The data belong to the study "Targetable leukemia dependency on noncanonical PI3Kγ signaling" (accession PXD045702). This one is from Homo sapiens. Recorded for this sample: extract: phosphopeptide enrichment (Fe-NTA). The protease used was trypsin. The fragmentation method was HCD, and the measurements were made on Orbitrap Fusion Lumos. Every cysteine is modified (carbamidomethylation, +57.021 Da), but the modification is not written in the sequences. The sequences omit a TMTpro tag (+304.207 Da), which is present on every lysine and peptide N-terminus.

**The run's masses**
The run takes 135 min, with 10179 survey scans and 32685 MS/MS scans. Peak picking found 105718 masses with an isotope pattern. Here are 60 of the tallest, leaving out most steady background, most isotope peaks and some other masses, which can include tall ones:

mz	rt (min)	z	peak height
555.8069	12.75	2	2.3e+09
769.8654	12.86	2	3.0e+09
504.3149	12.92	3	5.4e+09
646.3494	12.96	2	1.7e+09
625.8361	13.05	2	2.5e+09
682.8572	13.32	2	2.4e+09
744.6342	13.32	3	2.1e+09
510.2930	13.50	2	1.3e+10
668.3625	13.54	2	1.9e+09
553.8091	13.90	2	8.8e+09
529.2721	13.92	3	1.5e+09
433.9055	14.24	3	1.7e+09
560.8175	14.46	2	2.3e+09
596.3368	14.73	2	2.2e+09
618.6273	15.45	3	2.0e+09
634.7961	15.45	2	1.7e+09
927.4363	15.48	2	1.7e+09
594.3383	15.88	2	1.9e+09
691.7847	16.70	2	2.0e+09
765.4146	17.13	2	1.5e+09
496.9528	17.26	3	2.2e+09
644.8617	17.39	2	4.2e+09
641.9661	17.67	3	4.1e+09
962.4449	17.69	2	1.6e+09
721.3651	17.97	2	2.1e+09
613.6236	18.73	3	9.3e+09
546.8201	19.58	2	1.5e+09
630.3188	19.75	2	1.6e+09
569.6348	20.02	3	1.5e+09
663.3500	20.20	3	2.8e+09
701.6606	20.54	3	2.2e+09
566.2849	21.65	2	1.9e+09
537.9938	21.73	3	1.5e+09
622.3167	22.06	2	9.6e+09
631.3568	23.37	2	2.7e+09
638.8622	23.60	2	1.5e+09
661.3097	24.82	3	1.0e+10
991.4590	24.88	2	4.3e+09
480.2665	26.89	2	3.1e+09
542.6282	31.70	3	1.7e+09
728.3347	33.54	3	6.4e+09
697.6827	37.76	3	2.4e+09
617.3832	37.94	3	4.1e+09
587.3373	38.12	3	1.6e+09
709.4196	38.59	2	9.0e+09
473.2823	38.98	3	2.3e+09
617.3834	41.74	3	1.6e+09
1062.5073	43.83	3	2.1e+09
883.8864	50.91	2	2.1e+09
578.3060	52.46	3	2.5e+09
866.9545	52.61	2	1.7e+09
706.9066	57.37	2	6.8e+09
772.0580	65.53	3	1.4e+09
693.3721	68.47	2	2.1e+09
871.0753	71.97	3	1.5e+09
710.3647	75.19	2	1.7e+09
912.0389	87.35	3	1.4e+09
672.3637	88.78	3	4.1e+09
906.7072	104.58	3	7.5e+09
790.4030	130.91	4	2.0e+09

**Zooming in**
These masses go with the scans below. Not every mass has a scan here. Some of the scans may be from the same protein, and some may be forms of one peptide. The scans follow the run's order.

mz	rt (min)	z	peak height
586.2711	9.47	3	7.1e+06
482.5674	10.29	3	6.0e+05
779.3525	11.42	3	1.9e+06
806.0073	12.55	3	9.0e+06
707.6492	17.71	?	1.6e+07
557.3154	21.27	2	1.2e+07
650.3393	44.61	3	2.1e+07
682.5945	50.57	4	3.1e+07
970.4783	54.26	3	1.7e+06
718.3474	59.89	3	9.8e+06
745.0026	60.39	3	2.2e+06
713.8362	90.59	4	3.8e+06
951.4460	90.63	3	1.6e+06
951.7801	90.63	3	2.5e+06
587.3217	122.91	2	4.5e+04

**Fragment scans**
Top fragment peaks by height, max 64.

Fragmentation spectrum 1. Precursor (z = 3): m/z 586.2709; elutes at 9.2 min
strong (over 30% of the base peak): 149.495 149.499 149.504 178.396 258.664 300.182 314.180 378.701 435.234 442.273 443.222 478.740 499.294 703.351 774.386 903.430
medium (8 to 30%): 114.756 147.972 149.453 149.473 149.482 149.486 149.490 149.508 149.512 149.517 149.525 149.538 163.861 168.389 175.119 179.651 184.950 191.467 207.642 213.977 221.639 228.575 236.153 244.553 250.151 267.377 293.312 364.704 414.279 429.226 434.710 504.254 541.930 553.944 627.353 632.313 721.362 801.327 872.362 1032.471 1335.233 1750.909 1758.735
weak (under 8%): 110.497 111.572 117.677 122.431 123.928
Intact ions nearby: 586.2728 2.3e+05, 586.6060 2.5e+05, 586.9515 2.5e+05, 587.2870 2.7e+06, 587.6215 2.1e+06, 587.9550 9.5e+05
Proposed peptide: HGQEEAAQS[+79.9663]PYR
Probability: 99%
Other candidates: none found
Protein: F-box only protein 6 (FBXO6, Q9NRD1)
Peak assignments: 175.119 is y1 | 221.639 is b1 2+ | 250.151 is b2 2+ | 314.180 is b3 2+ | 378.701 is b4 2+ | 414.279 is a1 | 434.710 is b5-NH3 2+ | 435.234 is y3 | 442.273 is b1 | 443.222 is b5 2+ | 478.740 is b6 2+ | 499.294 is b2 | 504.254 is y4-H3PO4 | 627.353 is b3 | 632.313 is y5-H3PO4 | 703.351 is y6-H3PO4 | 774.386 is y7-H3PO4 | 801.327 is y6 | 872.362 is y7 | 903.430 is y8-H3PO4 | 1032.471 is y9-H3PO4

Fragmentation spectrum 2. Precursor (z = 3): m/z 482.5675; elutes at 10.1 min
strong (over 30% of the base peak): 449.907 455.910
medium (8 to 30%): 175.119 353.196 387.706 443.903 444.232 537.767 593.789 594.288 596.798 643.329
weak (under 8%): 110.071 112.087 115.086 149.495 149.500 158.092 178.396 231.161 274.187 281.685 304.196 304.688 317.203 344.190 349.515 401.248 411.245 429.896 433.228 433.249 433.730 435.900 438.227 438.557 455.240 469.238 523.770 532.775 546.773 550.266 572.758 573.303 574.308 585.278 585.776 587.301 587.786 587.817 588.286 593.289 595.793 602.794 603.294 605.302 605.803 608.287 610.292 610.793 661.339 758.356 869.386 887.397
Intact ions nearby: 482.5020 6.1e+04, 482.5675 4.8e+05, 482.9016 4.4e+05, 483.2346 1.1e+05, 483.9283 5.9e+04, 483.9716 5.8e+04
Proposed peptide: REDS[+79.9663]YHVR
Probability: 99%
Other candidates: none found
Protein: Dual specificity protein kinase CLK2 (CLK2, P49760)
Peak assignments: 110.071 is H immonium | 112.087 is R-NH3 immonium | 158.092 is y1-NH3 | 175.119 is y1 | 231.161 is b1 2+ | 274.187 is y2 | 344.190 is b3-H2O 2+ | 353.196 is b3 2+ | 387.706 is b4-H3PO4 2+ | 411.245 is y3 | 449.907 is prec-H3PO4 3+ | 469.238 is b5-H3PO4 2+ | 537.767 is b6-H3PO4 2+ | 574.308 is y4 | 587.301 is b7-H3PO4 2+ | 643.329 is y5-H3PO4 | 758.356 is y6-H3PO4 | 887.397 is y7-H3PO4

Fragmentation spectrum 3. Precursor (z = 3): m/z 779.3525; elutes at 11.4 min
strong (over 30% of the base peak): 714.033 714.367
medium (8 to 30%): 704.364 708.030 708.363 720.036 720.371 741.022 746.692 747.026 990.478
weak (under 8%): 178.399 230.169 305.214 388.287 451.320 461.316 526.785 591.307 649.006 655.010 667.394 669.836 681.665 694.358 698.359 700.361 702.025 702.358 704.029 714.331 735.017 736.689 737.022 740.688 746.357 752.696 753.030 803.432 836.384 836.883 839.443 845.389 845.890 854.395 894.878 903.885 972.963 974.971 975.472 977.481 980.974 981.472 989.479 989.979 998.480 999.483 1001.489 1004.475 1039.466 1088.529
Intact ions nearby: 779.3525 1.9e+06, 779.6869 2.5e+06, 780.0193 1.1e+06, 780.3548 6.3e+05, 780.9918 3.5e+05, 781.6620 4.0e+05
Proposed peptide: REGS[+79.9663]SS[+79.9663]SEGRGDTDK
Probability: 20%
Other candidates: REGSS[+79.9663]SS[+79.9663]EGRGDTDK (15%); REGS[+79.9663]SSS[+79.9663]EGRGDTDK (15%); REGSS[+79.9663]S[+79.9663]SEGRGDTDK (15%)
Positional isomers that this scan does not fully resolve.
Protein: Splicing factor, arginine/serine-rich 19 (SCAF1, Q9H7N4), if the peptide is right
Peak assignments, assuming the first: 305.214 is intact tag | 451.320 is y1 | 461.316 is b1 | 526.785 is y7 2+ | 591.307 is y8 2+ | 667.394 is y3 | 746.692 is prec-H3PO4 3+ | 747.026 is prec-H3PO4 3+ M+1 | 803.432 is b5-H3PO4 | 839.443 is y5

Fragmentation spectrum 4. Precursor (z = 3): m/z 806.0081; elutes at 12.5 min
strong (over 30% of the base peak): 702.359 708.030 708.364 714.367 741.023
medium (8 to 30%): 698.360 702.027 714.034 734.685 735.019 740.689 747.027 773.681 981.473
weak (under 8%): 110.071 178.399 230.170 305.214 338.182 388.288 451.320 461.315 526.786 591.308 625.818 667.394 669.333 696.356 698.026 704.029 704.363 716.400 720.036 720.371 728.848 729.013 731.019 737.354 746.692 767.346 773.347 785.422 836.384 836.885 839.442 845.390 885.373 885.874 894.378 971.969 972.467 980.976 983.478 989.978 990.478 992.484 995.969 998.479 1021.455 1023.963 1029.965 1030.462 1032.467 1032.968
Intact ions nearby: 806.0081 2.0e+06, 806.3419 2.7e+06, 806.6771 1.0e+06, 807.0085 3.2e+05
Proposed peptide: REGS[+79.9663]S[+79.9663]SS[+79.9663]EGRGDTDK
Probability: 60%
Other candidates: REGS[+79.9663]SS[+79.9663]S[+79.9663]EGRGDTDK (10%); REGS[+79.9663]S[+79.9663]S[+79.9663]SEGRGDTDK (10%); REGSS[+79.9663]S[+79.9663]S[+79.9663]EGRGDTDK (5%)
Positional isomers that this scan does not fully resolve.
Protein: Splicing factor, arginine/serine-rich 19 (SCAF1, Q9H7N4)
Peak assignments, assuming the first: 305.214 is intact tag | 451.320 is y1 | 461.315 is b1 | 526.786 is y7 2+ | 591.308 is y8 2+ | 625.818 is y9-H3PO4 2+ | 667.394 is y3 | 669.333 is y10-H3PO4 2+ | 716.400 is b4-H3PO4 | 773.347 is prec-H3PO4 3+ | 773.681 is prec-H3PO4 3+ M+1 | 839.442 is y5

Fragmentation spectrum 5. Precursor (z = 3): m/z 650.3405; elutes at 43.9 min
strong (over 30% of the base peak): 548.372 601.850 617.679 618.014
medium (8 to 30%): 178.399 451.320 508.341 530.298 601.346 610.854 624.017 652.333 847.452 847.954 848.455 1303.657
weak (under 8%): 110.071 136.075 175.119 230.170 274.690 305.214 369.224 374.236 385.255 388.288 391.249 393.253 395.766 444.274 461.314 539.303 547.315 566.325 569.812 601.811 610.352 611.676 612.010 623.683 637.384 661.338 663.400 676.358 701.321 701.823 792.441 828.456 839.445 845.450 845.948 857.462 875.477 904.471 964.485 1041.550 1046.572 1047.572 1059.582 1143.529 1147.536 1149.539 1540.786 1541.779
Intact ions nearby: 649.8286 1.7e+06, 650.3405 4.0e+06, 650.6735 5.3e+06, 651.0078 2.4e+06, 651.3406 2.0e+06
Proposed peptide: RPFLS[+79.9663]GDEDPK
Probability: 99%
Other candidates: none found
Protein: Phosphoinositide 3-kinase regulatory subunit 5 (PIK3R5, Q8WYR1)
Peak assignments: 274.690 is y2 2+ | 305.214 is intact tag | 444.274 is b5-H3PO4 2+ | 451.320 is y1 | 461.314 is b1 | 530.298 is b7-H3PO4 2+ | 548.372 is y2 | 617.679 is prec-H3PO4 3+ | 618.014 is prec-H3PO4 3+ M+1 | 652.333 is b9-H3PO4 2+ | 663.400 is y3 | 701.321 is b9 2+ | 701.823 is b9 2+ M+1 | 792.441 is y4 | 964.485 is y6 | 1059.582 is b7-H3PO4 | 1303.657 is b9-H3PO4

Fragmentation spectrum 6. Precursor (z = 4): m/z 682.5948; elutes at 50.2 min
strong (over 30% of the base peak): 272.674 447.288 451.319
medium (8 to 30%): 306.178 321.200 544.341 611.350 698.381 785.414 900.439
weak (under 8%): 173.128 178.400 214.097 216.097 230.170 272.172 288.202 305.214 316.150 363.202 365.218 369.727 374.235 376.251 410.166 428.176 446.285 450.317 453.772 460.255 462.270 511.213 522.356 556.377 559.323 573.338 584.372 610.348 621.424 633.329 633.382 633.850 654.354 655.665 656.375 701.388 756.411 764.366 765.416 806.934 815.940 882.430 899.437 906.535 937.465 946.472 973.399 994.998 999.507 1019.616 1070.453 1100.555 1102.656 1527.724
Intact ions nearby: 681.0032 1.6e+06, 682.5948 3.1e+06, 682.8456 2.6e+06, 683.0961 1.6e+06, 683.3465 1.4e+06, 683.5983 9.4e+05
Proposed peptide: AAPPPPALT[+79.9663]PDSQTVDSSCK
Probability: 98%
Other candidates: none found
Protein: Splicing factor, arginine/serine-rich 19 (SCAF1, Q9H7N4)
Peak assignments: 216.097 is SQ internal | 305.214 is intact tag | 306.178 is y2 2+ | 316.150 is TVD internal | 363.202 is APPP internal | 376.251 is b1 | 428.176 is PDSQ internal | 447.288 is b2 | 451.319 is y1 | 460.255 is PPPPA internal | 544.341 is b3 | 573.338 is PPPPAL internal | 611.350 is y2 | 698.381 is y3 | 764.366 is y11 2+ | 785.414 is y4 | 882.430 is y5-H2O | 900.439 is y5 | 906.535 is b7 | 946.472 is y15-H3PO4 2+ | 994.998 is y16-H3PO4 2+ | 999.507 is y6 | 1019.616 is b8 | 1100.555 is y7 | 1102.656 is b9-H3PO4 | 1527.724 is y11

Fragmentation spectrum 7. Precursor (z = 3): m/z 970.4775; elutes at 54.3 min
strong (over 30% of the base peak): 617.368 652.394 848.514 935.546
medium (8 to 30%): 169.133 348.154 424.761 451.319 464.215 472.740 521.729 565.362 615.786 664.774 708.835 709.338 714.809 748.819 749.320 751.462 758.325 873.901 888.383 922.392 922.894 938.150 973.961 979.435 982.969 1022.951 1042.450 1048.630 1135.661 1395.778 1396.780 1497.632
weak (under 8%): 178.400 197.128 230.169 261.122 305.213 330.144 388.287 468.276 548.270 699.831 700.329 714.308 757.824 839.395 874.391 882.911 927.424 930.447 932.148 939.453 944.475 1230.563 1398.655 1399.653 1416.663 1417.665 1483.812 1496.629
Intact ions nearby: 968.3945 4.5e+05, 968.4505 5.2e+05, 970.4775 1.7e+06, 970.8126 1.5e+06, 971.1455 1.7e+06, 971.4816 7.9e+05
Proposed peptide: RSS[+79.9663]PDDGNDVSPYSLSPVSNK
Probability: 85%
Other candidates: RS[+79.9663]SPDDGNDVSPYSLSPVSNK (15%)
Positional isomers that this scan does not fully resolve.
Protein: Fizzy-related protein homolog (FZR1, Q9UM11)
Peak assignments, assuming the first: 169.133 is PV-CO internal | 197.128 is PV internal | 261.122 is PY internal | 305.213 is intact tag | 330.144 is SPY-H2O internal | 348.154 is SPY internal | 424.761 is y5 2+ | 451.319 is y1 | 464.215 is b5 2+ | 468.276 is y6 2+ | 472.740 is b6-H3PO4 2+ | 521.729 is b6 2+ | 548.270 is PYSLS internal | 565.362 is y2 | 615.786 is b9-H3PO4 2+ | 617.368 is b3-H3PO4 | 652.394 is y3 | 664.774 is b9 2+ | 708.835 is b11-H3PO4 2+ | 709.338 is b11-H3PO4 2+ M+1 | 714.308 is b10 2+ | 714.809 is b10 2+ M+1 | 748.819 is b11-H2O 2+ | 749.320 is b11-H2O 2+ M+1 | 751.462 is y4 | 757.824 is b11 2+ | 758.325 is b11 2+ M+1 | 848.514 is y5 | 922.392 is b14-H2O 2+ | 922.894 is b14-H2O 2+ M+1 | 927.424 is b5 | 935.546 is y6 | 944.475 is b6-H3PO4 | 979.435 is b15-NH3 2+ | 1022.951 is b16-NH3 2+ | 1042.450 is b6 | 1048.630 is y7 | 1135.661 is y8 | 1230.563 is b9-H3PO4 | 1395.778 is y10 | 1396.780 is y10 M+1 | 1416.663 is b11-H3PO4 | 1417.665 is b11-H3PO4 M+1 | 1496.629 is b11-H2O | 1497.632 is b11-H2O M+1

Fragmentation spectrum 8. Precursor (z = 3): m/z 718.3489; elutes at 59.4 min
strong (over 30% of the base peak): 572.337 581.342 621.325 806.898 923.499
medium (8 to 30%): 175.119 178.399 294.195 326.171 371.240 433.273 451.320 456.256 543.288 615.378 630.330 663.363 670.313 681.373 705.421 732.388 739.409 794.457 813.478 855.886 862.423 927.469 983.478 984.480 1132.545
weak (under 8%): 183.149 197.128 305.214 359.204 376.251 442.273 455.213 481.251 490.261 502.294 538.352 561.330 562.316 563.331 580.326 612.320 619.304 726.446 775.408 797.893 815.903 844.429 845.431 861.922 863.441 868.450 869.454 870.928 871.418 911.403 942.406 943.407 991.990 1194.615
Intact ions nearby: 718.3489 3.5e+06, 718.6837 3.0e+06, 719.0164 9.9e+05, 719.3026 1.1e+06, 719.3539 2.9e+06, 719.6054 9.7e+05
Proposed peptide: AGS[+79.9663]LCSPLDEPVSPPSR
Probability: 98%
Other candidates: none found
Protein: Phosphoinositide 3-kinase regulatory subunit 5 (PIK3R5, Q8WYR1)
Peak assignments: 175.119 is y1 | 305.214 is intact tag | 359.204 is y3 | 376.251 is b1 | 433.273 is b2 | 456.256 is y4 | 502.294 is b3-H3PO4 | 543.288 is y5 | 615.378 is b4-H3PO4 | 739.409 is y7 | 775.408 is b5-H3PO4 | 868.450 is y8 | 942.406 is b6-H2O | 983.478 is y9 | 984.480 is y9 M+1

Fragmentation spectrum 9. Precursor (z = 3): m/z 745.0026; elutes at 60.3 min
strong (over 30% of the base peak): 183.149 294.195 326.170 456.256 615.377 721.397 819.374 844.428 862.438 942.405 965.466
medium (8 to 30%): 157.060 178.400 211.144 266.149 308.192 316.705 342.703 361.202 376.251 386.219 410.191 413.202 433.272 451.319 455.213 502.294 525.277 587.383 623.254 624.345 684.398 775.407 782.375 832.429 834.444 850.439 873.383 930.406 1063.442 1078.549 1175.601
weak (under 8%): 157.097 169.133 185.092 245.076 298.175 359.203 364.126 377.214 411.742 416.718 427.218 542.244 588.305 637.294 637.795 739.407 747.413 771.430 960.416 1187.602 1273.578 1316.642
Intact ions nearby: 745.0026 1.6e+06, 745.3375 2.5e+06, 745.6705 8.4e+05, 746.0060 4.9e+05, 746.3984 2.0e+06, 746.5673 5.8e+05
Compared with scan 8, the neutral mass is about 79.96 Da heavier. The peaks in common include scan 8's b1, b2, y3 and y4. Shifted by that mass: scan 8's y5 to 623.254, y7 to 819.374, y9 to 1063.442.
Proposed peptide: AGS[+79.9663]LCSPLDEPVS[+79.9663]PPSR
Probability: 99%
Other candidates: none found
Protein: Phosphoinositide 3-kinase regulatory subunit 5 (PIK3R5, Q8WYR1)
Peak assignments: 157.097 is SP-CO internal | 183.149 is PL-CO internal | 185.092 is SP internal | 211.144 is PL internal | 245.076 is DE internal | 298.175 is SPL internal | 326.170 is PLD internal | 359.203 is y3 | 361.202 is y7-H3PO4 2+ | 364.126 is PVS[+79.9663] internal | 376.251 is b1 | 410.191 is y7 2+ | 413.202 is SPLD internal | 433.272 is b2 | 455.213 is PLDE internal | 456.256 is y4 | 502.294 is b3-H3PO4 | 525.277 is y5-H3PO4 | 588.305 is y11-H3PO4 2+ | 615.377 is b4-H3PO4 | 623.254 is y5 | 624.345 is y6-H3PO4 | 637.294 is y11 2+ | 637.795 is y11 2+ M+1 | 721.397 is y7-H3PO4 | 775.407 is b5-H3PO4 | 819.374 is y7 | 850.439 is y8-H3PO4 | 862.438 is b6-H3PO4 | 873.383 is b5 | 930.406 is y8-H2O | 942.405 is b6-H2O | 960.416 is b6 | 965.466 is y9-H3PO4 | 1063.442 is y9 | 1078.549 is y10-H3PO4 | 1175.601 is y11-H3PO4 | 1187.602 is b9-H3PO4 | 1273.578 is y11 | 1316.642 is b10-H3PO4

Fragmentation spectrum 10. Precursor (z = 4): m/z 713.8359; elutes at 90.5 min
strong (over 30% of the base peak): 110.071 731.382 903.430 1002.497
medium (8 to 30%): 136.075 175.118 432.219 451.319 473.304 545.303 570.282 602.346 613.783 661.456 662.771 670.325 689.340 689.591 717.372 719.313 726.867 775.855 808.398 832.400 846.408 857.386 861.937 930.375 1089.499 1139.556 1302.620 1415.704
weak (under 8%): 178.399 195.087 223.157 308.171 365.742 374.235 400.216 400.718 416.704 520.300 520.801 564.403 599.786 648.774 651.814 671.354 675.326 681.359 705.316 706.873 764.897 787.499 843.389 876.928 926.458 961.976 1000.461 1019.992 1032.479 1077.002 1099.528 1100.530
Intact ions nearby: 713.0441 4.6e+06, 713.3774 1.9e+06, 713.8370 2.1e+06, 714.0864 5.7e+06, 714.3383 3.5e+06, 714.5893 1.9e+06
Proposed peptide: S[+79.9663]VEDDAEGHLIYHVGDWLQER
Probability: 99%
Other candidates: none found
Protein: Dual specificity protein kinase CLK2 (CLK2, P49760)
Peak assignments: 110.071 is H immonium | 136.075 is Y immonium | 175.118 is y1 | 195.087 is GH internal | 308.171 is GHL internal | 432.219 is y3 | 473.304 is b2-H3PO4 | 545.303 is y4 | 570.282 is y9 2+ | 602.346 is b3-H3PO4 | 613.783 is b9-H3PO4 2+ | 651.814 is y10 2+ | 662.771 is b9 2+ | 670.325 is b10-H3PO4 2+ | 689.340 is prec-H3PO4 4+ | 689.591 is prec-H3PO4 4+ M+1 | 717.372 is b4-H3PO4 | 719.313 is b10 2+ | 726.867 is b11-H3PO4 2+ | 731.382 is y5 | 764.897 is y12 2+ | 775.855 is b11 2+ | 808.398 is b12-H3PO4 2+ | 832.400 is b5-H3PO4 | 846.408 is y6 | 857.386 is b12 2+ | 861.937 is y14 2+ | 876.928 is b13-H3PO4 2+ | 903.430 is y7 | 926.458 is y15 2+ | 930.375 is b5 | 961.976 is y16 2+ | 1002.497 is y8 | 1032.479 is b7-H3PO4 | 1077.002 is y18 2+ | 1089.499 is b8-H3PO4 | 1139.556 is y9 | 1302.620 is y10 | 1415.704 is y11

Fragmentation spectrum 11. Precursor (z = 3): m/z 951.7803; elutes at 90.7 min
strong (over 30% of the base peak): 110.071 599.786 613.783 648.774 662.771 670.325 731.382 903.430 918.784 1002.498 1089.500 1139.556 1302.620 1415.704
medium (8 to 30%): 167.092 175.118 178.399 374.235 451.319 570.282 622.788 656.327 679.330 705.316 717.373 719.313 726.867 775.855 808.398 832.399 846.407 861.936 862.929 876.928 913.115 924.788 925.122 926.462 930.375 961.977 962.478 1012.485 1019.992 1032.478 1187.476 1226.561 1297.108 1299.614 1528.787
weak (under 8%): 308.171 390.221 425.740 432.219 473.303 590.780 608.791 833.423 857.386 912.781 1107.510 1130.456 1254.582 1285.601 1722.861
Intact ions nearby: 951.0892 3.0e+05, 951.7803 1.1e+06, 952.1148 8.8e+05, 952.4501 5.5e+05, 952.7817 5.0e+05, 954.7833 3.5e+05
Proposed peptide: S[+79.9663]VEDDAEGHLIYHVGDWLQER selected as M+1
Probability: 99%
Other candidates: none found
Protein: Dual specificity protein kinase CLK2 (CLK2, P49760)
Peak assignments: 110.071 is H immonium | 175.118 is y1 | 308.171 is GHL internal | 432.219 is y3 | 473.303 is b2-H3PO4 | 570.282 is y9 2+ | 613.783 is b9-H3PO4 2+ | 662.771 is b9 2+ | 670.325 is b10-H3PO4 2+ | 717.373 is b4-H3PO4 | 719.313 is b10 2+ | 726.867 is b11-H3PO4 2+ | 731.382 is y5 | 775.855 is b11 2+ | 808.398 is b12-H3PO4 2+ | 832.399 is b5-H3PO4 | 833.423 is y13 2+ | 846.407 is y6 | 857.386 is b12 2+ | 861.936 is y14 2+ | 876.928 is b13-H3PO4 2+ | 903.430 is y7 | 918.784 is prec-H3PO4 3+ | 926.462 is y15 2+ | 930.375 is b5 | 961.977 is y16 2+ | 962.478 is y16 2+ M+1 | 1002.498 is y8 | 1012.485 is b16-H3PO4 2+ | 1032.478 is b7-H3PO4 | 1089.500 is b8-H3PO4 | 1130.456 is b7 | 1139.556 is y9 | 1187.476 is b8 | 1226.561 is b9-H3PO4 | 1285.601 is y10-NH3 | 1302.620 is y10 | 1415.704 is y11 | 1528.787 is y12 | 1722.861 is y14

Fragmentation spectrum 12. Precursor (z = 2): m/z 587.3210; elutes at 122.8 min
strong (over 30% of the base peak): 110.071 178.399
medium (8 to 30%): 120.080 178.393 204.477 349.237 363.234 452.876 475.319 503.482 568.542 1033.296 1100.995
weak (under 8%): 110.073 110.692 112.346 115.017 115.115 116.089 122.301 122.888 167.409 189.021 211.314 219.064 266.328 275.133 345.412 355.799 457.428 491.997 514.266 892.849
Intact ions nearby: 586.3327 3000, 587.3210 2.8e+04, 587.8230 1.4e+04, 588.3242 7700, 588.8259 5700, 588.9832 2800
Proposed peptide: not identified

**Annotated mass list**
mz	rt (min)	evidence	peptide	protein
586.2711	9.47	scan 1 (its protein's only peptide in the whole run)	HGQEEAAQS[+79.9663]PYR	FBXO6 (rests on one peptide)
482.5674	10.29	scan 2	REDS[+79.9663]YHVR	CLK2
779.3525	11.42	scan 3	REGS[+79.9663]SS[+79.9663]SEGRGDTDK (only a guess)	SCAF1, if the peptide is right
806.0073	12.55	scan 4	REGS[+79.9663]S[+79.9663]SS[+79.9663]EGRGDTDK (site uncertain)	SCAF1
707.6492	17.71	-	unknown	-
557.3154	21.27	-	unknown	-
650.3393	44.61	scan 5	RPFLS[+79.9663]GDEDPK	PIK3R5
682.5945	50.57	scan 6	AAPPPPALT[+79.9663]PDSQTVDSSCK	SCAF1
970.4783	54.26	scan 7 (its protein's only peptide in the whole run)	RSS[+79.9663]PDDGNDVSPYSLSPVSNK (site uncertain)	FZR1 (rests on one peptide)
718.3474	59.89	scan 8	AGS[+79.9663]LCSPLDEPVSPPSR	PIK3R5
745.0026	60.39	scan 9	AGS[+79.9663]LCSPLDEPVS[+79.9663]PPSR	PIK3R5
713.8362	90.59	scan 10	S[+79.9663]VEDDAEGHLIYHVGDWLQER	CLK2
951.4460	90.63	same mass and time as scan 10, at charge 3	S[+79.9663]VEDDAEGHLIYHVGDWLQER	CLK2
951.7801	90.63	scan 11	S[+79.9663]VEDDAEGHLIYHVGDWLQER selected as M+1	CLK2
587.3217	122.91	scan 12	unknown	-

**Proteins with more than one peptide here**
- Scans 2, 10 and 11: 2 peptides of Dual specificity protein kinase CLK2 (CLK2, P49760). These scans cover residues 47-54 and 142-162 of its 499 residues.
- Scans 4 and 6: 2 peptides of Splicing factor, arginine/serine-rich 19 (SCAF1, Q9H7N4). These scans cover residues 981-1000 and 1192-1206 of its 1312 residues. Scan 3 may belong here too.
- Scans 5, 8 and 9: 2 peptides of Phosphoinositide 3-kinase regulatory subunit 5 (PIK3R5, Q8WYR1). These scans cover residues 456-472 and 503-513 of its 880 residues.